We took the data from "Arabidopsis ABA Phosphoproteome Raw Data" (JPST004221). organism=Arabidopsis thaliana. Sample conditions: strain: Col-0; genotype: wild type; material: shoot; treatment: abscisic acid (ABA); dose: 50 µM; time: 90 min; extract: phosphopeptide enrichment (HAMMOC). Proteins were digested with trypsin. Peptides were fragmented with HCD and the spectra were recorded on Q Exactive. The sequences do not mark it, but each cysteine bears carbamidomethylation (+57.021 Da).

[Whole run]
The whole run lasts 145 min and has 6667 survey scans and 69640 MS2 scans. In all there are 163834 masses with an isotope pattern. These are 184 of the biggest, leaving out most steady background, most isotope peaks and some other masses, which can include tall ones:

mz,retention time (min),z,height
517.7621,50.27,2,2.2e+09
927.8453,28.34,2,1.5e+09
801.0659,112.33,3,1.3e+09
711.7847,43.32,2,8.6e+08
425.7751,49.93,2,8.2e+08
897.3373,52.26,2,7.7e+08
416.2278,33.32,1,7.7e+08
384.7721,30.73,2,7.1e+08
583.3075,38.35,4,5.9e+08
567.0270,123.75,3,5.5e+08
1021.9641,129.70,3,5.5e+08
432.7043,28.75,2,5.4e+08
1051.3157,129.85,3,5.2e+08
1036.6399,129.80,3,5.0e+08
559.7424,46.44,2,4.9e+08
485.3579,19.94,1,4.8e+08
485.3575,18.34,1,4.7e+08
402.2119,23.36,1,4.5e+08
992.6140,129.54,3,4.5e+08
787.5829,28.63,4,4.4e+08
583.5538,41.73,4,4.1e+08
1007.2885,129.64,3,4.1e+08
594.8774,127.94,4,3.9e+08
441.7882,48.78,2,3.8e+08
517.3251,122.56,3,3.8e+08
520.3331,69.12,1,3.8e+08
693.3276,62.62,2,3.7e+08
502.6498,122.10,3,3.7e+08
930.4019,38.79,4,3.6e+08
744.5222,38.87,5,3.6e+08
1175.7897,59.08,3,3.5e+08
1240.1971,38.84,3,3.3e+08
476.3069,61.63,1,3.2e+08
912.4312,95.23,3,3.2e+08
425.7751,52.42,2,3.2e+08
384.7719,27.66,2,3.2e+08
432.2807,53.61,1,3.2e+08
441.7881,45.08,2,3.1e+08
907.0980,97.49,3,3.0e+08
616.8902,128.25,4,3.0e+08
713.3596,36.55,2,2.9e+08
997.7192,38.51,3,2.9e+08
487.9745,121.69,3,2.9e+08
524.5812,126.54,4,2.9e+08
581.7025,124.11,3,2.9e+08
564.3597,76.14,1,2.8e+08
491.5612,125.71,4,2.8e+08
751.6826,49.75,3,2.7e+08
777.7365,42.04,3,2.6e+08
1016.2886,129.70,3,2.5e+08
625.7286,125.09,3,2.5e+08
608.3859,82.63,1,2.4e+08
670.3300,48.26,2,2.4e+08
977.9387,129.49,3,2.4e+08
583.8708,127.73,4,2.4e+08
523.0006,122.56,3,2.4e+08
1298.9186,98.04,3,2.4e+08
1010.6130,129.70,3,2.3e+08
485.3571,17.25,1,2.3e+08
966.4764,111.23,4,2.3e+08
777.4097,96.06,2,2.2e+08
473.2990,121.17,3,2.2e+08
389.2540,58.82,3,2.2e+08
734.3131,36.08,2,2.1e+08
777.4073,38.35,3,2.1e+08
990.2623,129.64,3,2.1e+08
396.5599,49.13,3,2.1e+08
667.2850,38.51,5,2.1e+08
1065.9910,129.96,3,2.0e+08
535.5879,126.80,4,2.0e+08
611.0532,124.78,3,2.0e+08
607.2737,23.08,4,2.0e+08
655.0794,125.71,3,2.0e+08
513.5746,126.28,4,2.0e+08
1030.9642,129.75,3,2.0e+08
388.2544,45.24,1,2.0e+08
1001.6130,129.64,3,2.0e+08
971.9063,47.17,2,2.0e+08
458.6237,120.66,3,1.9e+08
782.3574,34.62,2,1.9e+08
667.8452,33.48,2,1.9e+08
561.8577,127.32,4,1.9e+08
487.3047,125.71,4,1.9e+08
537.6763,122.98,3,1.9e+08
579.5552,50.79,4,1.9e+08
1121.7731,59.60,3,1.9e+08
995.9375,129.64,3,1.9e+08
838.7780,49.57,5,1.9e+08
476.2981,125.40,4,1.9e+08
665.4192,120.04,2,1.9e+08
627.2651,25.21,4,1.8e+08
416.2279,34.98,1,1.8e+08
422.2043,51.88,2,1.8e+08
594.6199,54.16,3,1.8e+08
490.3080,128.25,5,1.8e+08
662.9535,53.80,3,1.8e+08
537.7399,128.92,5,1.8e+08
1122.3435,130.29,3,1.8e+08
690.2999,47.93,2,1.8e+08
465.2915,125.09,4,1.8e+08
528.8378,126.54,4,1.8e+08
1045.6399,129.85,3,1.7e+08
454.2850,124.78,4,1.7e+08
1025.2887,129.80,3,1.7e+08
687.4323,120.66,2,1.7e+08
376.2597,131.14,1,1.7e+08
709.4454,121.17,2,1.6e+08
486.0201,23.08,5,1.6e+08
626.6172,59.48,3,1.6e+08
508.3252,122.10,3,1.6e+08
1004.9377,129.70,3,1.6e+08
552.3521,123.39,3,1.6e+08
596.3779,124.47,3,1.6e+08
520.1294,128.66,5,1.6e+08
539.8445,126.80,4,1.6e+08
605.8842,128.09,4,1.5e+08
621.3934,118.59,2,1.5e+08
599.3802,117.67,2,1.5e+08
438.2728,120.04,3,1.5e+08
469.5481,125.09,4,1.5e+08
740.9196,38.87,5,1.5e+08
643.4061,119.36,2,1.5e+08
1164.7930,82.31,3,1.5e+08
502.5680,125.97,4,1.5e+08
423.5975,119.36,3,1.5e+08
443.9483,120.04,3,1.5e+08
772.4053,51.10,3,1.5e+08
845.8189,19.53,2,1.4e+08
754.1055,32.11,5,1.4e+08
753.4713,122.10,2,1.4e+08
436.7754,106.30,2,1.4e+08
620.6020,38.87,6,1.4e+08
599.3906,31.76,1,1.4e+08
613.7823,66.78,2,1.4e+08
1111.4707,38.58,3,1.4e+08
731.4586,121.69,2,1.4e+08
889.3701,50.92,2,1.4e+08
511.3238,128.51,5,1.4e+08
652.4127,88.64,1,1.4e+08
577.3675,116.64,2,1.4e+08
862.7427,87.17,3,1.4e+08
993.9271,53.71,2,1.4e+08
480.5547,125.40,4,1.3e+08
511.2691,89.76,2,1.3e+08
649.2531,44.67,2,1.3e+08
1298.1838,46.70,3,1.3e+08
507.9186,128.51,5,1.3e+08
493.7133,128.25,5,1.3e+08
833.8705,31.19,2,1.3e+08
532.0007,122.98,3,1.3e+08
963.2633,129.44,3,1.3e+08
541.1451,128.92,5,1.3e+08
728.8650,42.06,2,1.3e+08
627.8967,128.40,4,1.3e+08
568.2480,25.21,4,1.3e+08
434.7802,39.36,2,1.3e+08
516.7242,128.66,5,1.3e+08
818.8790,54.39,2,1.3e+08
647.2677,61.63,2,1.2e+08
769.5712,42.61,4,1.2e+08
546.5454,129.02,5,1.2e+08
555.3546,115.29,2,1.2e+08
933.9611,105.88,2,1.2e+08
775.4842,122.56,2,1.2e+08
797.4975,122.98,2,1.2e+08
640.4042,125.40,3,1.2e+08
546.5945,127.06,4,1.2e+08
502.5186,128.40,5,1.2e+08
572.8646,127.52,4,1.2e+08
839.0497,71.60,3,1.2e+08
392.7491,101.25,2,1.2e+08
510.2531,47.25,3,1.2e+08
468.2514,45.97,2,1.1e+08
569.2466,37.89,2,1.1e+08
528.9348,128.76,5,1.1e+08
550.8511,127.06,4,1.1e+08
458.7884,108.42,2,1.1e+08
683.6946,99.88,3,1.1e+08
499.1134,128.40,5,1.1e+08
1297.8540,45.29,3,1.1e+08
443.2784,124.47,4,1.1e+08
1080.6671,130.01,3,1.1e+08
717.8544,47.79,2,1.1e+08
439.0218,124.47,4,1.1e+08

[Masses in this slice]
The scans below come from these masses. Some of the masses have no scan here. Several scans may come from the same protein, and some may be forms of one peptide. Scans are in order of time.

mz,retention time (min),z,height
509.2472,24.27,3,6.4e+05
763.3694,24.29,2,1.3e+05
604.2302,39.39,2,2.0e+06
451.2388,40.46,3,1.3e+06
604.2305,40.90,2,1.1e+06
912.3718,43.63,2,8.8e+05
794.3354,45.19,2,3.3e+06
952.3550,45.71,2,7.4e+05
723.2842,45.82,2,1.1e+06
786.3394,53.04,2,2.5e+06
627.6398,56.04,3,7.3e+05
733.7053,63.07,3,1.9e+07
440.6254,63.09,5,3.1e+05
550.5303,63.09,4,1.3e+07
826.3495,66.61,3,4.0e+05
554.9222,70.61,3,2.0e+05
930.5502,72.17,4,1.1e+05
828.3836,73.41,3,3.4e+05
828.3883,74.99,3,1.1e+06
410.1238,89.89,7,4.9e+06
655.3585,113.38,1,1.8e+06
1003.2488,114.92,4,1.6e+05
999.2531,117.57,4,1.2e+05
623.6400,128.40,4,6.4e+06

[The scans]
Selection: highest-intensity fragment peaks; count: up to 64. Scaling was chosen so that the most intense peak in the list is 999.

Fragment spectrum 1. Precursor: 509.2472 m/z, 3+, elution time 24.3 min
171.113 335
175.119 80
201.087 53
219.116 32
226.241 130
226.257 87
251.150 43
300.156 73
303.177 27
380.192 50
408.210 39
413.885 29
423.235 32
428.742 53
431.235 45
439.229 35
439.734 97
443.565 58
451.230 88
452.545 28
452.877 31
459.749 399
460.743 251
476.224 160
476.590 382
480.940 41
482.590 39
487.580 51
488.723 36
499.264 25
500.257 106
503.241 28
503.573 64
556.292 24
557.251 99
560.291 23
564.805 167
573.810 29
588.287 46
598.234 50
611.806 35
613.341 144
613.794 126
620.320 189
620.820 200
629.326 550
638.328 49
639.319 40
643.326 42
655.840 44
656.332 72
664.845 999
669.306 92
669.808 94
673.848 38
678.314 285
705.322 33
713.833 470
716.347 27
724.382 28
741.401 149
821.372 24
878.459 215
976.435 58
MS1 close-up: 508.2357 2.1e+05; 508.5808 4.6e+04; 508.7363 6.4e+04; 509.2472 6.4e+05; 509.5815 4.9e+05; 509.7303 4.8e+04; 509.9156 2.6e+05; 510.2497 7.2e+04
Proposed peptide: VAELHHQLS[+79.9663]QQR
Match probability: 0.99
What each peak is:
| m/z | ion |
|---|---|
| 175.119 | y1 |
| 303.177 | y2 |
| 431.235 | y3 |
| 598.234 | y4 |
| 976.435 | y7 |
| 488.723 | y7 2+ |
| 557.251 | y8 2+ |
| 613.794 | y9 2+ |
| 678.314 | y10 2+ |
| 452.545 | y10 3+ |
| 713.833 | y11 2+ |
| 476.224 | y11 3+ |
| 171.113 | b2 |
| 300.156 | b3 |
| 408.210 | b7 2+ |
| 500.257 | y4-H3PO4 |
| 613.341 | y5-H3PO4 |
| 741.401 | y6-H3PO4 |
| 821.372 | y6-H2O |
| 878.459 | y7-H3PO4 |
| 439.734 | y7-H3PO4 2+ |
| 564.805 | y9-H3PO4 2+ |
| 629.326 | y10-H3PO4 2+ |
| 669.306 | y10-H2O 2+ |
| 669.808 | y10-NH3 2+ |
| 664.845 | y11-H3PO4 2+ |
| 705.322 | y11-NH3 2+ |
| 499.264 | b9-H3PO4 2+ |
| 476.590 | parent-H3PO4 3+ |
| 503.241 | parent-H2O 3+ |
| 503.573 | parent-NH3 3+ |
| 201.087 | int AE |
| 251.150 | int LH |
| 380.192 | int ELH |
| 451.230 | int AELH |
| 452.877 | y10 3+ isotope |

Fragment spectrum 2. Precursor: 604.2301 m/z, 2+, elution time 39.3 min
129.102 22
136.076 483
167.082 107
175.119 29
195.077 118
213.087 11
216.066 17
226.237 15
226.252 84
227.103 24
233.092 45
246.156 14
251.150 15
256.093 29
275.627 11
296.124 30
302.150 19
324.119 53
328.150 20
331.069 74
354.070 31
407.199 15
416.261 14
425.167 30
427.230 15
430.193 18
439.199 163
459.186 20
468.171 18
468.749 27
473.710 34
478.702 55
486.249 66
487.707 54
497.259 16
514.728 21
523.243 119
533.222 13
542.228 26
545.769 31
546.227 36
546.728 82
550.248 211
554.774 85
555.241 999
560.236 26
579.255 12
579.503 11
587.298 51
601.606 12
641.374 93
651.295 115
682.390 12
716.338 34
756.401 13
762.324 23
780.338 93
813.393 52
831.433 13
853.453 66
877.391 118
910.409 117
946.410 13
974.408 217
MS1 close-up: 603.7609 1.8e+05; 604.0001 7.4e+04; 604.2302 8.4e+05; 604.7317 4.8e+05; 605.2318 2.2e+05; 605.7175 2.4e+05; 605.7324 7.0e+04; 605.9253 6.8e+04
Proposed peptide: YS[+79.9663]PETPMM[+15.9949]R
Match probability: 0.99
What each peak is:
| m/z | ion |
|---|---|
| 175.119 | y1 |
| 550.248 | y4 |
| 275.627 | y4 2+ |
| 651.295 | y5 |
| 780.338 | y6 |
| 877.391 | y7 |
| 439.199 | y7 2+ |
| 331.069 | b2 |
| 486.249 | y4-CH4SO |
| 533.222 | y4-NH3 |
| 587.298 | y5-CH4SO |
| 716.338 | y6-CH4SO |
| 762.324 | y6-H2O |
| 813.393 | y7-CH4SO |
| 407.199 | y7-CH4SO 2+ |
| 430.193 | y7-H2O 2+ |
| 946.410 | y8-H3PO4 |
| 473.710 | y8-H3PO4 2+ |
| 233.092 | b2-H3PO4 |
| 459.186 | b4-H3PO4 |
| 560.236 | b5-H3PO4 |
| 555.241 | parent-H3PO4 2+ |
| 227.103 | int PE |
| 328.150 | int PET |
| 136.076 | immonium Y |

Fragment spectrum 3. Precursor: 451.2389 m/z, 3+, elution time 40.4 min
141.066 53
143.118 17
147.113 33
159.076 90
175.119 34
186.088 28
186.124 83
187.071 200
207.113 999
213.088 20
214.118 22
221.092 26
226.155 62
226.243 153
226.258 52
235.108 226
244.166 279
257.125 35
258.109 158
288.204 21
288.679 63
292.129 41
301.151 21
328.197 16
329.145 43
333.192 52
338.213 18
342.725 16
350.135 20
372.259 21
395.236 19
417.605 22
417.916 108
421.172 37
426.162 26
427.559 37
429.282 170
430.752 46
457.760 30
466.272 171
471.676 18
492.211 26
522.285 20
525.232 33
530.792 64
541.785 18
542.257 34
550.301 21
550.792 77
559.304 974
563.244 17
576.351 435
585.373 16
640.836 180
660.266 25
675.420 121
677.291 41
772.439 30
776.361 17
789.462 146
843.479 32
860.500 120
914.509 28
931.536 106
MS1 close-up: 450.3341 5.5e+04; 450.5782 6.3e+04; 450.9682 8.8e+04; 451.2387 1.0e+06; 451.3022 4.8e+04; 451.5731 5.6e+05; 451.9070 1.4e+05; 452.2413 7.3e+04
Proposed peptide: unknown

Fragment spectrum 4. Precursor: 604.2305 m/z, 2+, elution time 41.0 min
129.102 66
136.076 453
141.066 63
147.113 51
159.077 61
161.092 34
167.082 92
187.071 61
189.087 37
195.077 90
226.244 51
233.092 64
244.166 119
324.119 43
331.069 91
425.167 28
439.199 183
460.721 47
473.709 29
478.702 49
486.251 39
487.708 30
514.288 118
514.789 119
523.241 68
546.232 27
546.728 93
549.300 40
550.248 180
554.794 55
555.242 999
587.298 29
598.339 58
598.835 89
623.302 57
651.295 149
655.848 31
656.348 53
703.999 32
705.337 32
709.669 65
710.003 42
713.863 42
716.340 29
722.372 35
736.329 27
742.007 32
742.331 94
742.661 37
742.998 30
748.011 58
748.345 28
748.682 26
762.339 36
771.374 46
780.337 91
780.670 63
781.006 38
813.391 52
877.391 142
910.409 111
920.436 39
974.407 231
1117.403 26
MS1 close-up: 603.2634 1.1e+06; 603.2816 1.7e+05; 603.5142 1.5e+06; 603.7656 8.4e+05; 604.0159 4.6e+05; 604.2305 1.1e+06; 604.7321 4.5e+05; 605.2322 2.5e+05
The same precursor as scan 2, but 2 min later. A modification may sit on another residue here, which would move the fragments between the two sites. The peaks in common include scan 2's b2, y4, y5, y6, y7 and y7 2+.
Proposed peptide: YS[+79.9663]PETPM[+15.9949]MR
Match probability: 0.99
What each peak is:
| m/z | ion |
|---|---|
| 550.248 | y4 |
| 651.295 | y5 |
| 780.337 | y6 |
| 877.391 | y7 |
| 439.199 | y7 2+ |
| 331.069 | b2 |
| 486.251 | y4-CH4SO |
| 587.298 | y5-CH4SO |
| 716.340 | y6-CH4SO |
| 813.391 | y7-CH4SO |
| 473.709 | y8-H3PO4 2+ |
| 233.092 | b2-H3PO4 |
| 555.242 | parent-H3PO4 2+ |
| 136.076 | immonium Y |

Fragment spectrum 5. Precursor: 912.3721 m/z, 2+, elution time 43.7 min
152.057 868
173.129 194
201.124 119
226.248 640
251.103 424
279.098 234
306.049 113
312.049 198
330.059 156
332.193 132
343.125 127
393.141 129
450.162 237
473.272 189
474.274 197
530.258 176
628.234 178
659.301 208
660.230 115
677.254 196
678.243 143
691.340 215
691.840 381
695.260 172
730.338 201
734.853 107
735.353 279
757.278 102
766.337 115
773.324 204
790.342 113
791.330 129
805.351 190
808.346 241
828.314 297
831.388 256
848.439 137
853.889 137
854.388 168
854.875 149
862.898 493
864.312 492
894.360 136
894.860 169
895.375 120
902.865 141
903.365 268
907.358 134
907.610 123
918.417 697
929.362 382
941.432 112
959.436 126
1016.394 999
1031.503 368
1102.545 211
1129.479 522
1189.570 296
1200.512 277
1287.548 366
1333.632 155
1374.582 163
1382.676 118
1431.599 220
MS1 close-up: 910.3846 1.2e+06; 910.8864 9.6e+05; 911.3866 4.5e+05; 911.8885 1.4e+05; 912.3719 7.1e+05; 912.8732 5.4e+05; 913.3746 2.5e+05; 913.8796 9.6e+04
Proposed peptide: DYNGSSALSTAES[+79.9663]ENAK
Match probability: 0.99
What each peak is:
| m/z | ion |
|---|---|
| 332.193 | y3 |
| 628.234 | y5 |
| 757.278 | y6 |
| 828.314 | y7 |
| 929.362 | y8 |
| 1016.394 | y9 |
| 1129.479 | y10 |
| 1200.512 | y11 |
| 1287.548 | y12 |
| 1374.582 | y13 |
| 1431.599 | y14 |
| 773.324 | y15 2+ |
| 279.098 | b2 |
| 393.141 | b3 |
| 450.162 | b4 |
| 695.260 | b7 |
| 808.346 | b8 |
| 895.375 | b9 |
| 201.124 | y2-NH3 |
| 530.258 | y5-H3PO4 |
| 659.301 | y6-H3PO4 |
| 730.338 | y7-H3PO4 |
| 831.388 | y8-H3PO4 |
| 918.417 | y9-H3PO4 |
| 1031.503 | y10-H3PO4 |
| 1102.545 | y11-H3PO4 |
| 1189.570 | y12-H3PO4 |
| 1333.632 | y14-H3PO4 |
| 677.254 | b7-H2O |
| 678.243 | b7-NH3 |
| 790.342 | b8-H2O |
| 251.103 | a2 |
| 903.365 | parent-H2O 2+ |

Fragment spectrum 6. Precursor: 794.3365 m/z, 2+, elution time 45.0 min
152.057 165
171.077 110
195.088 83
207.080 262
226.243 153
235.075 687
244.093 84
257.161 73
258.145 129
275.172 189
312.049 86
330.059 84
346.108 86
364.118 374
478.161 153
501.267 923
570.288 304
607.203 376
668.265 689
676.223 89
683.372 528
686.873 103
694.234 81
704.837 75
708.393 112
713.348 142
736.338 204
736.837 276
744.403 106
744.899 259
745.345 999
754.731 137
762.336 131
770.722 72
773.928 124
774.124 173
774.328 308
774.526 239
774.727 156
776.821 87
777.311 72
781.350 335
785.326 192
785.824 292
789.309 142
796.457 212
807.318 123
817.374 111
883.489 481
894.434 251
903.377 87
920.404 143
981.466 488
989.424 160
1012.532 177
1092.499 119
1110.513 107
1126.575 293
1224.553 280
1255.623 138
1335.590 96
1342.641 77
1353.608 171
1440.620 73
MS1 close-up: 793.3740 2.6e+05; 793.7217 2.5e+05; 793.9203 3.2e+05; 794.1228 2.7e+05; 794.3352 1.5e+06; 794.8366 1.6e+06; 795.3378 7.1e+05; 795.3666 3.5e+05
Proposed peptide: M[+15.9949]SENESLLS[+79.9663]PEQK
Match probability: 0.99
What each peak is:
| m/z | ion |
|---|---|
| 275.172 | y2 |
| 501.267 | y4 |
| 668.265 | y5 |
| 781.350 | y6 |
| 894.434 | y7 |
| 981.466 | y8 |
| 1110.513 | y9 |
| 1224.553 | y10 |
| 1440.620 | y12 |
| 235.075 | b2 |
| 364.118 | b3 |
| 478.161 | b4 |
| 607.203 | b5 |
| 694.234 | b6 |
| 807.318 | b7 |
| 920.404 | b8 |
| 257.161 | y2-H2O |
| 258.145 | y2-NH3 |
| 570.288 | y5-H3PO4 |
| 683.372 | y6-H3PO4 |
| 796.457 | y7-H3PO4 |
| 883.489 | y8-H3PO4 |
| 1012.532 | y9-H3PO4 |
| 1092.499 | y9-H2O |
| 1126.575 | y10-H3PO4 |
| 1255.623 | y11-H3PO4 |
| 1335.590 | y11-H2O |
| 1342.641 | y12-H3PO4 |
| 171.077 | b2-CH4SO |
| 346.108 | b3-H2O |
| 676.223 | b6-H2O |
| 789.309 | b7-H2O |
| 903.377 | b8-NH3 |
| 989.424 | b9-H3PO4 |
| 207.080 | a2 |
| 745.345 | parent-H3PO4 2+ |
| 762.336 | parent-CH4SO 2+ |
| 785.326 | parent-H2O 2+ |
| 785.824 | parent-NH3 2+ |
| 244.093 | int EN |

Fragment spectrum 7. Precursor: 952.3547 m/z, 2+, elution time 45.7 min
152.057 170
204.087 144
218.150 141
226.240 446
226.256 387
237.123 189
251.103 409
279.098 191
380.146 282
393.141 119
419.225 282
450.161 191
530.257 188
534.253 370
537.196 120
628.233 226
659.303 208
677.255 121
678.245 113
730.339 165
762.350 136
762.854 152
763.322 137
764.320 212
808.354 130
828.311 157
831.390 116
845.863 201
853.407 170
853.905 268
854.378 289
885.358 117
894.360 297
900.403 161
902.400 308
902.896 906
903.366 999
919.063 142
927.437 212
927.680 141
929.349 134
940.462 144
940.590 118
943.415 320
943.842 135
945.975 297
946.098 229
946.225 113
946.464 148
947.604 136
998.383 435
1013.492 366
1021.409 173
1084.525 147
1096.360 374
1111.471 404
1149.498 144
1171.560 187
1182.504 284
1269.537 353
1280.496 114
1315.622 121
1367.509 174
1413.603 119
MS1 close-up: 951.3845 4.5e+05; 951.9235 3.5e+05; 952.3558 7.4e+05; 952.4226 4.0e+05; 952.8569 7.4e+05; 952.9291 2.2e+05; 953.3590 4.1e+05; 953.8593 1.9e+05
Relative to scan 5, the neutral mass is about 79.97 Da heavier. The peaks in common include that scan's b2, b3, b4, b8, y5, y7 and y8. Shifted by that mass: that scan's y9 to 1096.360, y11 to 1280.496, y12 to 1367.509.
Proposed peptide: DYNGSSALS[+79.9663]TAES[+79.9663]ENAK
Match probability: 0.95
What each peak is:
| m/z | ion |
|---|---|
| 218.150 | y2 |
| 628.233 | y5 |
| 828.311 | y7 |
| 929.349 | y8 |
| 1096.360 | y9 |
| 1280.496 | y11 |
| 1367.509 | y12 |
| 279.098 | b2 |
| 393.141 | b3 |
| 450.161 | b4 |
| 537.196 | b5 |
| 808.354 | b8 |
| 530.257 | y5-H3PO4 |
| 659.303 | y6-H3PO4 |
| 730.339 | y7-H3PO4 |
| 831.390 | y8-H3PO4 |
| 998.383 | y9-H3PO4 |
| 1111.471 | y10-H3PO4 |
| 1182.504 | y11-H3PO4 |
| 1269.537 | y12-H3PO4 |
| 1413.603 | y14-H3PO4 |
| 764.320 | y15-H3PO4 2+ |
| 845.863 | y16-H3PO4 2+ |
| 677.255 | b7-H2O |
| 678.245 | b7-NH3 |
| 251.103 | a2 |
| 903.366 | parent-H3PO4 2+ |
| 943.842 | parent-NH3 2+ |

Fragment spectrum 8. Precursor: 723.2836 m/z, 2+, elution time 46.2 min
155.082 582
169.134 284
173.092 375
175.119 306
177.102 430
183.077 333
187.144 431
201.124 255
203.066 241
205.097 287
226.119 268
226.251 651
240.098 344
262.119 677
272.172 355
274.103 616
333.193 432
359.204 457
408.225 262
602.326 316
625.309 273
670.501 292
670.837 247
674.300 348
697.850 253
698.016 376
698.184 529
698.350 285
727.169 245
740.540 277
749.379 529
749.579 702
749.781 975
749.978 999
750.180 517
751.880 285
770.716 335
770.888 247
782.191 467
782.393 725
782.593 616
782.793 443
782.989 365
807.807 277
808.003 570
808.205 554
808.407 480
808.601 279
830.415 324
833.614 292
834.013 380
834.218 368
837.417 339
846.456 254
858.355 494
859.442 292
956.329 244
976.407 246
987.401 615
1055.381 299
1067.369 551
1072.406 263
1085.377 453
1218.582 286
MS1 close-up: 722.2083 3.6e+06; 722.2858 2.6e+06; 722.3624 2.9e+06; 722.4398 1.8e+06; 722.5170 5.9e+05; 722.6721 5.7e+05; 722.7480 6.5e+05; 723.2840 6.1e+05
Proposed peptide: GFGVEDS[+79.9663]DAESPR
Match probability: 0.98
What each peak is:
| m/z | ion |
|---|---|
| 175.119 | y1 |
| 272.172 | y2 |
| 359.204 | y3 |
| 956.329 | y8 |
| 1085.377 | y9 |
| 205.097 | b2 |
| 262.119 | b3 |
| 858.355 | y8-H3PO4 |
| 987.401 | y9-H3PO4 |
| 1067.369 | y9-H2O |
| 177.102 | a2 |

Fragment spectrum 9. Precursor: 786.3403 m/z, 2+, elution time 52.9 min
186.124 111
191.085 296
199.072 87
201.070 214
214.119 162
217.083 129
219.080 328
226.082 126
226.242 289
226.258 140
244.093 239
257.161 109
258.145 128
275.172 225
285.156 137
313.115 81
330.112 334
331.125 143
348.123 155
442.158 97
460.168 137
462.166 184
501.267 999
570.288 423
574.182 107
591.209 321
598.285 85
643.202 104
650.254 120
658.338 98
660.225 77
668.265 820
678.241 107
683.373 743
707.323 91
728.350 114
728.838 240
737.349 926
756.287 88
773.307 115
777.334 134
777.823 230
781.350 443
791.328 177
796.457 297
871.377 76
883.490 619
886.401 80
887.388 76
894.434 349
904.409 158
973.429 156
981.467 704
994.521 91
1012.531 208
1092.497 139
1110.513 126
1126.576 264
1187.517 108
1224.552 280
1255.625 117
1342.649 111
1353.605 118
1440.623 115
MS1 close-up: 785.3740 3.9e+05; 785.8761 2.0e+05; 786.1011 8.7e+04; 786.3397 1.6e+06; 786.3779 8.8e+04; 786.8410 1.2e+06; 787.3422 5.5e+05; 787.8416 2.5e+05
Relative to scan 6, the neutral mass is about 15.99 Da lighter. Shared peaks include scan 6's y4, y5, y6, y7, y8, y9, y10 and y12. Moved by the same mass: that scan's b2 to 219.080, b3 to 348.123, b4 to 462.166, b5 to 591.209, b6 to 678.241.
Proposed peptide: MSENESLLS[+79.9663]PEQK
Match probability: 0.99
What each peak is:
| m/z | ion |
|---|---|
| 275.172 | y2 |
| 501.267 | y4 |
| 668.265 | y5 |
| 781.350 | y6 |
| 894.434 | y7 |
| 981.467 | y8 |
| 1110.513 | y9 |
| 1224.552 | y10 |
| 1353.605 | y11 |
| 1440.623 | y12 |
| 219.080 | b2 |
| 348.123 | b3 |
| 462.166 | b4 |
| 591.209 | b5 |
| 678.241 | b6 |
| 791.328 | b7 |
| 904.409 | b8 |
| 257.161 | y2-H2O |
| 258.145 | y2-NH3 |
| 570.288 | y5-H3PO4 |
| 650.254 | y5-H2O |
| 683.373 | y6-H3PO4 |
| 796.457 | y7-H3PO4 |
| 883.490 | y8-H3PO4 |
| 1012.531 | y9-H3PO4 |
| 1092.497 | y9-H2O |
| 1126.576 | y10-H3PO4 |
| 1255.625 | y11-H3PO4 |
| 1342.649 | y12-H3PO4 |
| 201.070 | b2-H2O |
| 330.112 | b3-H2O |
| 574.182 | b5-NH3 |
| 660.225 | b6-H2O |
| 773.307 | b7-H2O |
| 886.401 | b8-H2O |
| 887.388 | b8-NH3 |
| 973.429 | b9-H3PO4 |
| 191.085 | a2 |
| 737.349 | parent-H3PO4 2+ |
| 777.334 | parent-H2O 2+ |
| 777.823 | parent-NH3 2+ |
| 199.072 | int SE-H2O |
| 217.083 | int SE |
| 226.082 | int EN-H2O |
| 244.093 | int EN |
| 313.115 | int SEN-H2O |
| 331.125 | int SEN |
| 460.168 | int SENE |

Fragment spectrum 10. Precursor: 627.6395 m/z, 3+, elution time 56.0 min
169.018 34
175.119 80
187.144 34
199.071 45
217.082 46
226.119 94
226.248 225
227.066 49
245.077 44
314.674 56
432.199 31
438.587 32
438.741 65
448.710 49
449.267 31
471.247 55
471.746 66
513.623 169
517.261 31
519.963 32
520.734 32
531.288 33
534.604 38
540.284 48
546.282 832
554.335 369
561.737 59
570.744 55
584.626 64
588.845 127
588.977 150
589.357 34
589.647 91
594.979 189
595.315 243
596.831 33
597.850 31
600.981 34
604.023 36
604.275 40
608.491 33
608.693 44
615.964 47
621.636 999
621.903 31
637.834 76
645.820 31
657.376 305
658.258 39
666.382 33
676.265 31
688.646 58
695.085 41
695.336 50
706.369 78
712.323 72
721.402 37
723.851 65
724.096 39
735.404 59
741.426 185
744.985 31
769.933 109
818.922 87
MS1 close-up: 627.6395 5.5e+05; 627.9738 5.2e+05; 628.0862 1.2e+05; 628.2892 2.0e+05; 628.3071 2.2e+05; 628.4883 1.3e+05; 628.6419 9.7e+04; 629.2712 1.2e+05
Proposed peptide: EDPQHS[+79.9663]PLRPGEIGLR
Match probability: 0.99
What each peak is:
| m/z | ion |
|---|---|
| 175.119 | y1 |
| 741.426 | y7 |
| 449.267 | y8 2+ |
| 554.335 | y10 2+ |
| 637.834 | y11 2+ |
| 706.369 | y12 2+ |
| 818.922 | y14 2+ |
| 546.282 | y14 3+ |
| 584.626 | y15 3+ |
| 245.077 | b2 |
| 570.744 | b9 2+ |
| 588.845 | y11-H3PO4 2+ |
| 657.376 | y12-H3PO4 2+ |
| 721.402 | y13-H3PO4 2+ |
| 769.933 | y14-H3PO4 2+ |
| 227.066 | b2-H2O |
| 676.265 | b6-H3PO4 |
| 561.737 | b9-H2O 2+ |
| 217.082 | a2 |
| 594.979 | parent-H3PO4 3+ |
| 621.636 | parent-H2O 3+ |
| 226.119 | int PQ |
| 595.315 | parent-H3PO4 3+ isotope |

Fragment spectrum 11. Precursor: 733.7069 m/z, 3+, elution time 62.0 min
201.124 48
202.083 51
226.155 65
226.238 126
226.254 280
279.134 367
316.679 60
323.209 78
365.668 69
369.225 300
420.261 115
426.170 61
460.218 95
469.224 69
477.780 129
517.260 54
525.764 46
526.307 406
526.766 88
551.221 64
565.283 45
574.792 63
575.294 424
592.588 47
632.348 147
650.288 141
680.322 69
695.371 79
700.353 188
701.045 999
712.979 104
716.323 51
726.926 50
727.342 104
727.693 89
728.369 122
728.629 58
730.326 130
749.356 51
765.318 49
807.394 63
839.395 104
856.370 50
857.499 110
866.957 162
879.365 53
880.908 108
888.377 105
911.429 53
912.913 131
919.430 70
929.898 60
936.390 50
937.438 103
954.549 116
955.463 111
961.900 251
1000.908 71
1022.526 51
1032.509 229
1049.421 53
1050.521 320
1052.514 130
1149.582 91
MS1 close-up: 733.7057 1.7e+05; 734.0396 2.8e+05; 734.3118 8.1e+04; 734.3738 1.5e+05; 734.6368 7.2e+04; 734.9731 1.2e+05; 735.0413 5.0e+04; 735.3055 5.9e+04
Proposed peptide: PSDNHVVTSLPPPKPPS[+79.9663]PPR
Match probability: 0.90
What each peak is:
| m/z | ion |
|---|---|
| 369.225 | y3 |
| 730.326 | y6 |
| 365.668 | y6 2+ |
| 526.766 | y9 2+ |
| 1149.582 | y10 |
| 575.294 | y10 2+ |
| 551.221 | b5 |
| 650.288 | b6 |
| 749.356 | b7 |
| 937.438 | b9 |
| 469.224 | b9 2+ |
| 1050.521 | b10 |
| 525.764 | b10 2+ |
| 632.348 | y6-H3PO4 |
| 316.679 | y6-H3PO4 2+ |
| 857.499 | y8-H3PO4 |
| 954.549 | y9-H3PO4 |
| 477.780 | y9-H3PO4 2+ |
| 526.307 | y10-H3PO4 2+ |
| 919.430 | b9-H2O |
| 460.218 | b9-H2O 2+ |
| 1032.509 | b10-H2O |
| 565.283 | b11-H2O 2+ |
| 866.957 | b17-H3PO4 2+ |
| 1022.526 | a10 |
| 701.045 | parent-H3PO4 3+ |
| 727.693 | parent-H2O 3+ |
| 201.124 | int VT |
| 226.155 | int PK |
| 323.209 | int PPK |
| 420.261 | int PPPK |

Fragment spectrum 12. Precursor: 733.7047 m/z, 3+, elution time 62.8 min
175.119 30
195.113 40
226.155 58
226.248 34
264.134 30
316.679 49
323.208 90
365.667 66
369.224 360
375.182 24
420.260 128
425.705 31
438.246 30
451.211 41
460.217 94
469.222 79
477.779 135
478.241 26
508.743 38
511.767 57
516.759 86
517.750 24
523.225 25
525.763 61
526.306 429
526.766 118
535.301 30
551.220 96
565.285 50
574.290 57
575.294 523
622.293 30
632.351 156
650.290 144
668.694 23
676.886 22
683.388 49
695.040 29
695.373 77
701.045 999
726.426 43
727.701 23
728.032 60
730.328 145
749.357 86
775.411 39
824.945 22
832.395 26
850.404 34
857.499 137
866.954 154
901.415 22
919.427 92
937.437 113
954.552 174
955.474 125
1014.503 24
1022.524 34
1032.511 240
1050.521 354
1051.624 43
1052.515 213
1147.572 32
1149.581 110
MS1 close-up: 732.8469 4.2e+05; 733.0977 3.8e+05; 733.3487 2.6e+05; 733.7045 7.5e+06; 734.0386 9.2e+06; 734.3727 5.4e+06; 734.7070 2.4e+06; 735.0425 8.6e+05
The same precursor as scan 11. The peaks in common include that scan's b10, b10 2+, y3, y6, y6 2+, y9 2+, y10 and y10 2+.
Proposed peptide: PSDNHVVTSLPPPKPPS[+79.9663]PPR
Match probability: 0.99
What each peak is:
| m/z | ion |
|---|---|
| 175.119 | y1 |
| 369.224 | y3 |
| 730.328 | y6 |
| 365.667 | y6 2+ |
| 955.474 | y8 |
| 478.241 | y8 2+ |
| 526.766 | y9 2+ |
| 1149.581 | y10 |
| 575.294 | y10 2+ |
| 775.411 | y14 2+ |
| 824.945 | y15 2+ |
| 551.220 | b5 |
| 650.290 | b6 |
| 749.357 | b7 |
| 375.182 | b7 2+ |
| 850.404 | b8 |
| 425.705 | b8 2+ |
| 937.437 | b9 |
| 469.222 | b9 2+ |
| 1050.521 | b10 |
| 525.763 | b10 2+ |
| 1147.572 | b11 |
| 574.290 | b11 2+ |
| 438.246 | y4-H3PO4 |
| 535.301 | y5-H3PO4 |
| 632.351 | y6-H3PO4 |
| 316.679 | y6-H3PO4 2+ |
| 857.499 | y8-H3PO4 |
| 954.552 | y9-H3PO4 |
| 477.779 | y9-H3PO4 2+ |
| 526.306 | y10-H3PO4 2+ |
| 676.886 | y13-H3PO4 2+ |
| 726.426 | y14-H3PO4 2+ |
| 832.395 | b8-H2O |
| 919.427 | b9-H2O |
| 460.217 | b9-H2O 2+ |
| 1032.511 | b10-H2O |
| 516.759 | b10-H2O 2+ |
| 565.285 | b11-H2O 2+ |
| 866.954 | b17-H3PO4 2+ |
| 523.225 | a5 |
| 622.293 | a6 |
| 1022.524 | a10 |
| 701.045 | parent-H3PO4 3+ |
| 727.701 | parent-H2O 3+ |
| 728.032 | parent-NH3 3+ |
| 195.113 | int PP |
| 226.155 | int PK |
| 323.208 | int PPK |
| 420.260 | int PPPK |

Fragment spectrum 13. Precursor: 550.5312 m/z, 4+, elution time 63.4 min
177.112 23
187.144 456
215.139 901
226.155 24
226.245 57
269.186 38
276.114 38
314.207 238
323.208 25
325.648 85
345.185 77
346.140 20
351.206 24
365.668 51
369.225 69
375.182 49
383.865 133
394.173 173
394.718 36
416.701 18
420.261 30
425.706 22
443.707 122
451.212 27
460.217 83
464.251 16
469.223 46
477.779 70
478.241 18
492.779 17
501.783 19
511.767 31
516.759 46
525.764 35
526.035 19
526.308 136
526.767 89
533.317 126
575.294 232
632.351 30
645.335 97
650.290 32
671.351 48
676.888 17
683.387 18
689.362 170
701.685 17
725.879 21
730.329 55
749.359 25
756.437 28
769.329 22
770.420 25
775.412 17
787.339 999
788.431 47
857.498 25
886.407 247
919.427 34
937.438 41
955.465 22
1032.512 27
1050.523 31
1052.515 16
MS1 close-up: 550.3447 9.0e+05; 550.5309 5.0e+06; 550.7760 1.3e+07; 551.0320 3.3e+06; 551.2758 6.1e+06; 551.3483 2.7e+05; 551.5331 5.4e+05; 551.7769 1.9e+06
The same neutral mass as scan 11, at another charge. Shared peaks include scan 11's b9 2+, b10, b10 2+, y3, y6, y6 2+, y9 2+ and y10 2+.
Proposed peptide: PSDNHVVTSLPPPKPPS[+79.9663]PPR
Match probability: 0.99
What each peak is:
| m/z | ion |
|---|---|
| 369.225 | y3 |
| 730.329 | y6 |
| 365.668 | y6 2+ |
| 478.241 | y8 2+ |
| 526.767 | y9 2+ |
| 575.294 | y10 2+ |
| 383.865 | y10 3+ |
| 725.879 | y13 2+ |
| 775.412 | y14 2+ |
| 276.114 | b5 2+ |
| 650.290 | b6 |
| 325.648 | b6 2+ |
| 749.359 | b7 |
| 375.182 | b7 2+ |
| 425.706 | b8 2+ |
| 937.438 | b9 |
| 469.223 | b9 2+ |
| 1050.523 | b10 |
| 525.764 | b10 2+ |
| 632.351 | y6-H3PO4 |
| 857.498 | y8-H3PO4 |
| 477.779 | y9-H3PO4 2+ |
| 526.308 | y10-H3PO4 2+ |
| 676.888 | y13-H3PO4 2+ |
| 416.701 | b8-H2O 2+ |
| 919.427 | b9-H2O |
| 460.217 | b9-H2O 2+ |
| 1032.512 | b10-H2O |
| 516.759 | b10-H2O 2+ |
| 526.035 | parent-H3PO4 4+ |
| 323.208 | int PPK |
| 420.261 | int PPPK |

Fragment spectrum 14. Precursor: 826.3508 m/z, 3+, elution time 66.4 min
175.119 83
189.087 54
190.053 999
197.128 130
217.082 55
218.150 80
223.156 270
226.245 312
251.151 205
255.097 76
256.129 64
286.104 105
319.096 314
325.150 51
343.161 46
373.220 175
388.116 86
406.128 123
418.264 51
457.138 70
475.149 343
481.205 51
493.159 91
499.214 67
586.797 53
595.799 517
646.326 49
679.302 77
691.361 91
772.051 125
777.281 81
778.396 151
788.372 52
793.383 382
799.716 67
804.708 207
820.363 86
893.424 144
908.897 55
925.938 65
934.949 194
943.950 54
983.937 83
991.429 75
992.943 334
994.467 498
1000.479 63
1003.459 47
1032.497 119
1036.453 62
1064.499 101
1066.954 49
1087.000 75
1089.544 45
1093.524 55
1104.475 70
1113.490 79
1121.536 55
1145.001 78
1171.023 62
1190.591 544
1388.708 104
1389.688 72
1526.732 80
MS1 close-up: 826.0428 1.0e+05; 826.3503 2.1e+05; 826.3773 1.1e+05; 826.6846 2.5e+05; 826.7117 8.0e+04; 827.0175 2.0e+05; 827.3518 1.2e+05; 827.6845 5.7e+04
Proposed peptide: [+42.0106]-M[+15.9949]ESSPASSSS[+79.9663]PTPVTDSSADSLAK
Match probability: 0.50
Competing matches: [+42.0106]-M[+15.9949]ESSPASS[+79.9663]SSPTPVTDSSADSLAK (0.15); [+42.0106]-M[+15.9949]ESSPASSS[+79.9663]SPTPVTDSSADSLAK (0.15); [+42.0106]-M[+15.9949]ESSPAS[+79.9663]SSSPTPVTDSSADSLAK (0.15)
What each peak is, assuming the first:
| m/z | ion |
|---|---|
| 218.150 | y2 |
| 418.264 | y4 |
| 691.361 | y7 |
| 778.396 | y8 |
| 893.424 | y9 |
| 994.467 | y10 |
| 1190.591 | y12 |
| 595.799 | y12 2+ |
| 646.326 | y13 2+ |
| 908.897 | y18 2+ |
| 992.943 | y20 2+ |
| 1036.453 | y21 2+ |
| 190.053 | b1 |
| 319.096 | b2 |
| 406.128 | b3 |
| 493.159 | b4 |
| 586.797 | y12-H2O 2+ |
| 943.950 | y20-H3PO4 2+ |
| 983.937 | y20-H2O 2+ |
| 255.097 | b2-CH4SO |
| 388.116 | b3-H2O |
| 475.149 | b4-H2O |
| 189.087 | int ES-CO |
| 197.128 | int PV |
| 217.082 | int ES |
| 256.129 | int SPA |
| 343.161 | int SSPA |

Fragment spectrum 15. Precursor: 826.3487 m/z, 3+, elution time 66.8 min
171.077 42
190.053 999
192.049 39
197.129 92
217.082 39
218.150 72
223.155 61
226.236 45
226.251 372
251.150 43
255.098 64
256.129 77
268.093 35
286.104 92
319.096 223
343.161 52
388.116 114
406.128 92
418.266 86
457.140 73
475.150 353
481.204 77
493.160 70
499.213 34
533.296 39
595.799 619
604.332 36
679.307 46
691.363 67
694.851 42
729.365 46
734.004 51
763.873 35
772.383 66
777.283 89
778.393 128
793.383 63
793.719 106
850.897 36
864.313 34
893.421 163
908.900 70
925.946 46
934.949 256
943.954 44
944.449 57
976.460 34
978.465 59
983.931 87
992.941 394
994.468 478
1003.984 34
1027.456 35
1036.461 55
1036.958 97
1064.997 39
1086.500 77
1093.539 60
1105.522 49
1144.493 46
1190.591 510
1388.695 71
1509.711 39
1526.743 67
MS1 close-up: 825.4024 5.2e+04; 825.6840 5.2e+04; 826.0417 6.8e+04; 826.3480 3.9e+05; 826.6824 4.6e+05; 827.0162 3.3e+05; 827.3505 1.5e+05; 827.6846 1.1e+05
Proposed peptide: [+42.0106]-M[+15.9949]ESSPASSSS[+79.9663]PTPVTDSSADSLAK
Match probability: 0.85
Competing matches: [+42.0106]-M[+15.9949]ESSPASS[+79.9663]SSPTPVTDSSADSLAK (0.05); [+42.0106]-M[+15.9949]ESSPASSS[+79.9663]SPTPVTDSSADSLAK (0.05)
What each peak is, assuming the first:
| m/z | ion |
|---|---|
| 218.150 | y2 |
| 418.266 | y4 |
| 533.296 | y5 |
| 604.332 | y6 |
| 691.363 | y7 |
| 778.393 | y8 |
| 893.421 | y9 |
| 994.468 | y10 |
| 1093.539 | y11 |
| 1190.591 | y12 |
| 595.799 | y12 2+ |
| 1388.695 | y14 |
| 694.851 | y14 2+ |
| 908.900 | y18 2+ |
| 992.941 | y20 2+ |
| 1036.461 | y21 2+ |
| 1144.493 | y23 2+ |
| 190.053 | b1 |
| 319.096 | b2 |
| 406.128 | b3 |
| 493.160 | b4 |
| 976.460 | y10-H2O |
| 729.365 | y15-H3PO4 2+ |
| 943.954 | y20-H3PO4 2+ |
| 983.931 | y20-H2O 2+ |
| 1027.456 | y21-H2O 2+ |
| 255.098 | b2-CH4SO |
| 388.116 | b3-H2O |
| 475.150 | b4-H2O |
| 197.129 | int PV |
| 217.082 | int ES |
| 256.129 | int SPA |
| 343.161 | int SSPA |
| 944.449 | y20-H3PO4 2+ isotope |
| 1036.958 | y21 2+ isotope |

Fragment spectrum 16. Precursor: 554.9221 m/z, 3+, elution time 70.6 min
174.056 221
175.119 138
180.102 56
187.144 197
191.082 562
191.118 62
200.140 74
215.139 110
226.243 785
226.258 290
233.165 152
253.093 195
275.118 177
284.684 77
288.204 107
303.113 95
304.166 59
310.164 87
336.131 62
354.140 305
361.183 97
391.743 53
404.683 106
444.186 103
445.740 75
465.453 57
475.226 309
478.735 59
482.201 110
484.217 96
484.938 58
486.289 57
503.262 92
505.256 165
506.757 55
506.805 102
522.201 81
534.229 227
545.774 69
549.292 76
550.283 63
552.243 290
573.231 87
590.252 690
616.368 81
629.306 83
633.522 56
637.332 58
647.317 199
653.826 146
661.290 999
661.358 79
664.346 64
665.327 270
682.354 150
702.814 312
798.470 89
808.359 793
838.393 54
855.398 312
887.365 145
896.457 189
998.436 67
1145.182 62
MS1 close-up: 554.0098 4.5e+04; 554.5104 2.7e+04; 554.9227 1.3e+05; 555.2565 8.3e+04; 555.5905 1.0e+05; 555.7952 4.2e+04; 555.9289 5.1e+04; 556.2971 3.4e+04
Proposed peptide: DHTPTLW[+3.9949]FADNGER
Match probability: 0.90
What each peak is:
| m/z | ion |
|---|---|
| 175.119 | y1 |
| 361.183 | y3 |
| 475.226 | y4 |
| 590.252 | y5 |
| 661.290 | y6 |
| 808.359 | y7 |
| 404.683 | y7 2+ |
| 998.436 | y8 |
| 253.093 | b2 |
| 354.140 | b3 |
| 552.243 | b5 |
| 665.327 | b6 |
| 855.398 | b7 |
| 573.231 | y5-NH3 |
| 336.131 | b3-H2O |
| 534.229 | b5-H2O |
| 647.317 | b6-H2O |
| 637.332 | a6 |
| 187.144 | int TL-CO |
| 215.139 | int TL |
| 304.166 | int LW[+3.9949] |

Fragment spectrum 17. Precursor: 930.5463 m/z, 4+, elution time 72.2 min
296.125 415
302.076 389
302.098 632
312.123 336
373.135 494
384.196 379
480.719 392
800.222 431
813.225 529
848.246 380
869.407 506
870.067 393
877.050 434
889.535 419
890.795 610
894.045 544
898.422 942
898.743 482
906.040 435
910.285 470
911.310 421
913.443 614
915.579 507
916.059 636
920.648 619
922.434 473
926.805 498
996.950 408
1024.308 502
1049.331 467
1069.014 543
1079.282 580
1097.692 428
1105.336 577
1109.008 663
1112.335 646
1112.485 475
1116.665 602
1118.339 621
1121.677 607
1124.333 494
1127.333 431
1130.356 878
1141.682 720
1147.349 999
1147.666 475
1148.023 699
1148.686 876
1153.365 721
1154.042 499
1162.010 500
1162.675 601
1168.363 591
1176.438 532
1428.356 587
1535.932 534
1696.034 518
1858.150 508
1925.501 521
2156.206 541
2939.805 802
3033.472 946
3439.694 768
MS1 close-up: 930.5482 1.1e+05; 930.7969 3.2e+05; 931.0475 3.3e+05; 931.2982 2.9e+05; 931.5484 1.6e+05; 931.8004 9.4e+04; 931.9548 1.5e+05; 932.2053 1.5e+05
Proposed peptide: unassigned

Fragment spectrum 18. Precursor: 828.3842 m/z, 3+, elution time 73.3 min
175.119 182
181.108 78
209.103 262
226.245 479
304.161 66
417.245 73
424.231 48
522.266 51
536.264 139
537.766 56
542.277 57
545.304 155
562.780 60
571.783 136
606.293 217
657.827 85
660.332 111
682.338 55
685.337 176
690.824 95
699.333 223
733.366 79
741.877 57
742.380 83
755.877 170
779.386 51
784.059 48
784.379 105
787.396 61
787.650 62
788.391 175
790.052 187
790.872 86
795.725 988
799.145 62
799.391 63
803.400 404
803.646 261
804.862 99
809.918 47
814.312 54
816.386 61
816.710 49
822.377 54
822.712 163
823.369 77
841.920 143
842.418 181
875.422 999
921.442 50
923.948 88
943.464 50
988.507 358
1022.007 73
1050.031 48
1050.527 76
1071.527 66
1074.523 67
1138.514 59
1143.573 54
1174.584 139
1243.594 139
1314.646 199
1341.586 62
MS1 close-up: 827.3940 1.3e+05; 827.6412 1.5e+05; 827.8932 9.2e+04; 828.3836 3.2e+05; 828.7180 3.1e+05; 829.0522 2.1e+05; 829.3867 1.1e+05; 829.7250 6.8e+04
Proposed peptide: HASKPSFSTQAS[+79.9663]WISQDQLER
Match probability: 0.99
What each peak is:
| m/z | ion |
|---|---|
| 175.119 | y1 |
| 304.161 | y2 |
| 417.245 | y3 |
| 545.304 | y4 |
| 660.332 | y5 |
| 788.391 | y6 |
| 875.422 | y7 |
| 988.507 | y8 |
| 1174.584 | y9 |
| 1341.586 | y10 |
| 209.103 | b2 |
| 424.231 | b4 |
| 842.418 | b8 |
| 943.464 | b9 |
| 1071.527 | b10 |
| 536.264 | b10 2+ |
| 571.783 | b11 2+ |
| 804.862 | b14 2+ |
| 1314.646 | y11-H3PO4 |
| 657.827 | y11-H3PO4 2+ |
| 562.780 | b11-H2O 2+ |
| 606.293 | b12-H3PO4 2+ |
| 699.333 | b13-H3PO4 2+ |
| 755.877 | b14-H3PO4 2+ |
| 799.391 | b15-H3PO4 2+ |
| 181.108 | a2 |
| 795.725 | parent-H3PO4 3+ |
| 822.377 | parent-H2O 3+ |
| 822.712 | parent-NH3 3+ |

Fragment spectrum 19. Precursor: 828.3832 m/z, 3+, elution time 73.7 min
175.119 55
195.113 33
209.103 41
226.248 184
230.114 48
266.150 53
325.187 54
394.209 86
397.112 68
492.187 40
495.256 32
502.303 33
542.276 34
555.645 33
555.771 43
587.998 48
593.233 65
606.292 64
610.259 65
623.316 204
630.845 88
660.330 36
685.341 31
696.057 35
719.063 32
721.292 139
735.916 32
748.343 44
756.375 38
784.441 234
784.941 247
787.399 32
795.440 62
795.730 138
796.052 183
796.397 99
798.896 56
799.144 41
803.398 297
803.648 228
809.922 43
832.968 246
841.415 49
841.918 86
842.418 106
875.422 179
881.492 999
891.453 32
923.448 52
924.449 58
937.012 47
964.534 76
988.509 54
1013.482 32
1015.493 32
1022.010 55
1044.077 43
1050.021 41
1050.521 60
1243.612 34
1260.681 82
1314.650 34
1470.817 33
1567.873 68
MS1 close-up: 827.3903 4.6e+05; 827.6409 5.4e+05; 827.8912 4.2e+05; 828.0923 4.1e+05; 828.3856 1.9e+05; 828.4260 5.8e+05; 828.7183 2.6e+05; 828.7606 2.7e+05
The same precursor as scan 18 and at about the same time. Shared peaks include that scan's b2, b8, y1, y5, y7 and y8.
Proposed peptide: HASKPSFSTQAS[+79.9663]WISQDQLER
Match probability: 0.85
Competing matches: other (0.15)
What each peak is:
| m/z | ion |
|---|---|
| 175.119 | y1 |
| 660.330 | y5 |
| 875.422 | y7 |
| 988.509 | y8 |
| 209.103 | b2 |
| 842.418 | b8 |
| 1243.612 | y10-H3PO4 |
| 1314.650 | y11-H3PO4 |
| 606.292 | b12-H3PO4 2+ |
| 795.730 | parent-H3PO4 3+ |

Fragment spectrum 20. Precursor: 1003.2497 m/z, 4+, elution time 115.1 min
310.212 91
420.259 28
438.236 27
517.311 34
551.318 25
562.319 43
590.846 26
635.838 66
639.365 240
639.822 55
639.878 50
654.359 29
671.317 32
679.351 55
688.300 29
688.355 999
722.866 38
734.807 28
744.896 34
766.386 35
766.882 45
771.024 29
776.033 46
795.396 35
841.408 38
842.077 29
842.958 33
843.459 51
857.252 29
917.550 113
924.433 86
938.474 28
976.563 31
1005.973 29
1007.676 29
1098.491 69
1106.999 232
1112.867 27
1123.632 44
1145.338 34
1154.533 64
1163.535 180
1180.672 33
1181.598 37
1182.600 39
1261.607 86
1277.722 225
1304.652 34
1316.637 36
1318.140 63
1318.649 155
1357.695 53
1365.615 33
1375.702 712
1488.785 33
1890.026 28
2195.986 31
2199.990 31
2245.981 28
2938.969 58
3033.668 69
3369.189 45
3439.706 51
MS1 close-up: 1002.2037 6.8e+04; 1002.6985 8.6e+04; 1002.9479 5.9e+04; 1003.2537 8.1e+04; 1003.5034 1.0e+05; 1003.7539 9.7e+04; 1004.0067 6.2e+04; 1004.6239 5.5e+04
Proposed peptide: KPPPPPPPPAFM[+15.9949]SSSGGSDYSDLPVLPPPS[+79.9663]PGLVLGFSK
Match probability: 0.99
What each peak is:
| m/z | ion |
|---|---|
| 438.236 | y4 |
| 551.318 | y5 |
| 917.550 | y9 |
| 1181.598 | y11 |
| 639.822 | y12 2+ |
| 1375.702 | y13 |
| 688.355 | y13 2+ |
| 1488.785 | y14 |
| 744.896 | y14 2+ |
| 842.958 | y16 2+ |
| 420.259 | b4 |
| 517.311 | b5 |
| 976.563 | b10 |
| 1123.632 | b11 |
| 562.319 | b11 2+ |
| 635.838 | b12 2+ |
| 1357.695 | b13 |
| 679.351 | b13 2+ |
| 722.866 | b14 2+ |
| 766.386 | b15 2+ |
| 924.433 | b19 2+ |
| 1005.973 | b20 2+ |
| 1106.999 | b22 2+ |
| 1163.535 | b23 2+ |
| 1261.607 | b25 2+ |
| 1318.140 | b26 2+ |
| 1180.672 | y12-H3PO4 |
| 590.846 | y12-H3PO4 2+ |
| 1277.722 | y13-H3PO4 |
| 639.365 | y13-H3PO4 2+ |
| 2195.986 | b22-NH3 |
| 1098.491 | b22-NH3 2+ |
| 1154.533 | b23-H2O 2+ |
| 310.212 | int LPV |
| 766.882 | b15 2+ isotope |
| 843.459 | y16 2+ isotope |
| 1182.600 | y11 isotope |
| 1318.649 | b26 2+ isotope |

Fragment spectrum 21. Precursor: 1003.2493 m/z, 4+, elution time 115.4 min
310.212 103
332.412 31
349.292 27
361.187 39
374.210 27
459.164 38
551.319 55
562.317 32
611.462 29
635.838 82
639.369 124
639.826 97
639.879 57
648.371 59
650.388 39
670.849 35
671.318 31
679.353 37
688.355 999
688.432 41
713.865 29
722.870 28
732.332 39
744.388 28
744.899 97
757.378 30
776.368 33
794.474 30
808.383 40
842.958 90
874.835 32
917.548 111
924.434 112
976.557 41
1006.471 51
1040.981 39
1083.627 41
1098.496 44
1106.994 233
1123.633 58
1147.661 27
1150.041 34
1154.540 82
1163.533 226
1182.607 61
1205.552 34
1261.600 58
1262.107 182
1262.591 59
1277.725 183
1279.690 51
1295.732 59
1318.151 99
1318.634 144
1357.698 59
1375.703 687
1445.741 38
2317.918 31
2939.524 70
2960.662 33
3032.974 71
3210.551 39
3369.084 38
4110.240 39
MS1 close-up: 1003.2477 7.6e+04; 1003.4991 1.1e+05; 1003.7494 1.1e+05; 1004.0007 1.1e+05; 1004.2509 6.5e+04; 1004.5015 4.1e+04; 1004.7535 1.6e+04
The same precursor as scan 20 and at about the same time. Shared peaks include that scan's b26 2+, y5, y9, y12 2+, y13, y13 2+, y14 2+ and y16 2+.
Proposed peptide: KPPPPPPPPAFM[+15.9949]SSSGGSDYSDLPVLPPPS[+79.9663]PGLVLGFSK
Match probability: 0.90
What each peak is:
| m/z | ion |
|---|---|
| 551.319 | y5 |
| 650.388 | y6 |
| 917.548 | y9 |
| 639.826 | y12 2+ |
| 1375.703 | y13 |
| 688.355 | y13 2+ |
| 744.899 | y14 2+ |
| 842.958 | y16 2+ |
| 976.557 | b10 |
| 1123.633 | b11 |
| 562.317 | b11 2+ |
| 635.838 | b12 2+ |
| 1357.698 | b13 |
| 679.353 | b13 2+ |
| 722.870 | b14 2+ |
| 924.434 | b19 2+ |
| 1106.994 | b22 2+ |
| 1163.533 | b23 2+ |
| 1261.600 | b25 2+ |
| 1318.151 | b26 2+ |
| 1083.627 | y11-H3PO4 |
| 1277.725 | y13-H3PO4 |
| 639.369 | y13-H3PO4 2+ |
| 1318.634 | y26-NH3 2+ |
| 713.865 | b14-H2O 2+ |
| 757.378 | b15-H2O 2+ |
| 1040.981 | b21-NH3 2+ |
| 1098.496 | b22-NH3 2+ |
| 1154.540 | b23-H2O 2+ |
| 310.212 | int LPV |
| 459.164 | int PPPS[+79.9663] |

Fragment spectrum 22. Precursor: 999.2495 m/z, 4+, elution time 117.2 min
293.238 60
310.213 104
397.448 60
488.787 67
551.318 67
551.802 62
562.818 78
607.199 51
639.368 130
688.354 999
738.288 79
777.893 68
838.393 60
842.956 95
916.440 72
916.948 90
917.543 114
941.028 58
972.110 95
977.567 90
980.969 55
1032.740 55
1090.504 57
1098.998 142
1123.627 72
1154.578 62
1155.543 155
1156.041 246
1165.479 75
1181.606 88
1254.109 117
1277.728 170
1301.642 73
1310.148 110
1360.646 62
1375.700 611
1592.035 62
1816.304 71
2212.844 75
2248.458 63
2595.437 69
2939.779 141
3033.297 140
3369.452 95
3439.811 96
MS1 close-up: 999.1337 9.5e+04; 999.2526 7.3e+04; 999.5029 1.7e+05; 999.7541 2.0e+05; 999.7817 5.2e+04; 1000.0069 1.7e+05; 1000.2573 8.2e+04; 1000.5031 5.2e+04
Against scan 21, the neutral mass is about 16.00 Da lighter. Recurring here: that scan's b11, y5, y9, y13, y13 2+ and y16 2+. Moved by the same mass, divided by the ion's charge: that scan's b19 2+ to 916.440, b22 2+ to 1098.998, b23 2+ to 1155.543, b26 2+ to 1310.148.
Proposed peptide: KPPPPPPPPAFMSSSGGSDYSDLPVLPPPS[+79.9663]PGLVLGFSK
Match probability: 0.60
Competing matches: other (0.40)
What each peak is:
| m/z | ion |
|---|---|
| 551.318 | y5 |
| 917.543 | y9 |
| 1181.606 | y11 |
| 1375.700 | y13 |
| 688.354 | y13 2+ |
| 842.956 | y16 2+ |
| 488.787 | b10 2+ |
| 1123.627 | b11 |
| 916.440 | b19 2+ |
| 1098.998 | b22 2+ |
| 1155.543 | b23 2+ |
| 1310.148 | b26 2+ |
| 1277.728 | y13-H3PO4 |
| 639.368 | y13-H3PO4 2+ |
| 777.893 | b16-H2O 2+ |
| 1301.642 | b26-NH3 2+ |
| 310.213 | int LPV |
| 916.948 | b19 2+ isotope |
| 1156.041 | b23 2+ isotope |

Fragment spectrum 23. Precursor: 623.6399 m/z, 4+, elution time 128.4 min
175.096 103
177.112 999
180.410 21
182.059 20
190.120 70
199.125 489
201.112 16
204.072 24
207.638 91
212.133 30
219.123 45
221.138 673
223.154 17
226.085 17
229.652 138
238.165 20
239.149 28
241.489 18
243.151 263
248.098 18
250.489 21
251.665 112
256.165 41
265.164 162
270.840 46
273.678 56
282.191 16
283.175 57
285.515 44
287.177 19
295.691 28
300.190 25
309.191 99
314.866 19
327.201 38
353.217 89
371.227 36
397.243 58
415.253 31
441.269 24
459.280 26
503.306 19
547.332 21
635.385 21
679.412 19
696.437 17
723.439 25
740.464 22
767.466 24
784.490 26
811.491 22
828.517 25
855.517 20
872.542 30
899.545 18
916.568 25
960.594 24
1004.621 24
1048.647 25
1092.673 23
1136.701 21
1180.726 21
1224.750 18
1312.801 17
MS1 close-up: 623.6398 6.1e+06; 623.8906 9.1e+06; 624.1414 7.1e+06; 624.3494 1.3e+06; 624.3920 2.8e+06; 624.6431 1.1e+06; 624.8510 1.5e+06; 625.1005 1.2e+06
Proposed peptide: unidentified

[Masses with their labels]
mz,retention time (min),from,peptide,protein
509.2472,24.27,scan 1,VAELHHQLS[+79.9663]QQR,ROPGAP6
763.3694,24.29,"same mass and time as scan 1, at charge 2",VAELHHQLS[+79.9663]QQR,ROPGAP6
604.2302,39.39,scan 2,YS[+79.9663]PETPMM[+15.9949]R,JMJ24
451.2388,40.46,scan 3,unassigned,-
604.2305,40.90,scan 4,YS[+79.9663]PETPM[+15.9949]MR,JMJ24
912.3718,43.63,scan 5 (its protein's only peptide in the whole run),DYNGSSALSTAES[+79.9663]ENAK,NPGR2 (rests on one peptide)
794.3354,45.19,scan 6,M[+15.9949]SENESLLS[+79.9663]PEQK,JMJ24
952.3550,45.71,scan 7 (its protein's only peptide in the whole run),DYNGSSALS[+79.9663]TAES[+79.9663]ENAK,NPGR2 (rests on one peptide)
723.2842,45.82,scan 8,GFGVEDS[+79.9663]DAESPR,ROPGAP6
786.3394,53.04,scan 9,MSENESLLS[+79.9663]PEQK,JMJ24
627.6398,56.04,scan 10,EDPQHS[+79.9663]PLRPGEIGLR,Endonuclease/exonuclease/phosphatase domain-containing protein (A0A178VXZ5)
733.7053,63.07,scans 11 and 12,PSDNHVVTSLPPPKPPS[+79.9663]PPR,PERK1
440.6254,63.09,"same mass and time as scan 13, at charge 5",PSDNHVVTSLPPPKPPS[+79.9663]PPR,PERK1
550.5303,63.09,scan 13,PSDNHVVTSLPPPKPPS[+79.9663]PPR,PERK1
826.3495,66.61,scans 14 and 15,[+42.0106]-M[+15.9949]ESSPASSSS[+79.9663]PTPVTDSSADSLAK (site uncertain),Selenoprotein O (A0A178U9F5)
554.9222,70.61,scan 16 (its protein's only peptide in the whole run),DHTPTLW[+3.9949]FADNGER,TIF3I1 (rests on one peptide)
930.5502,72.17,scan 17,unassigned,-
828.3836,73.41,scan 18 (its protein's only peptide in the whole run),HASKPSFSTQAS[+79.9663]WISQDQLER,ORP1D (rests on one peptide)
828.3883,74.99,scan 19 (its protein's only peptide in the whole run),HASKPSFSTQAS[+79.9663]WISQDQLER,ORP1D (rests on one peptide)
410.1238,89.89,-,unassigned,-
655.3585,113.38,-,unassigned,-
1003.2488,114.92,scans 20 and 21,KPPPPPPPPAFM[+15.9949]SSSGGSDYSDLPVLPPPS[+79.9663]PGLVLGFSK,PERK1
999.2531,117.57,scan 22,KPPPPPPPPAFMSSSGGSDYSDLPVLPPPS[+79.9663]PGLVLGFSK (uncertain),"PERK1, if the peptide is right"
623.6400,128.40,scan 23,unassigned,-

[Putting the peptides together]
- Scans 1 and 8: 2 peptides of Rho GTPase-activating protein 6 (ROPGAP6, Q9FMP8). These scans cover residues 446-458 and 670-681 of its 827 residues.
- Scans 2, 4, 6 and 9: 2 peptides of E3 ubiquitin-protein ligase JMJ24 (JMJ24, F4HZD1). These scans cover residues 143-151 and 701-713 of its 944 residues.
- Scans 11, 12, 13, 20 and 21: 2 peptides of Proline-rich receptor-like protein kinase PERK1 (PERK1, Q9LV48). These scans cover residues 207-265 of its 652 residues. Scan 22 may belong here too.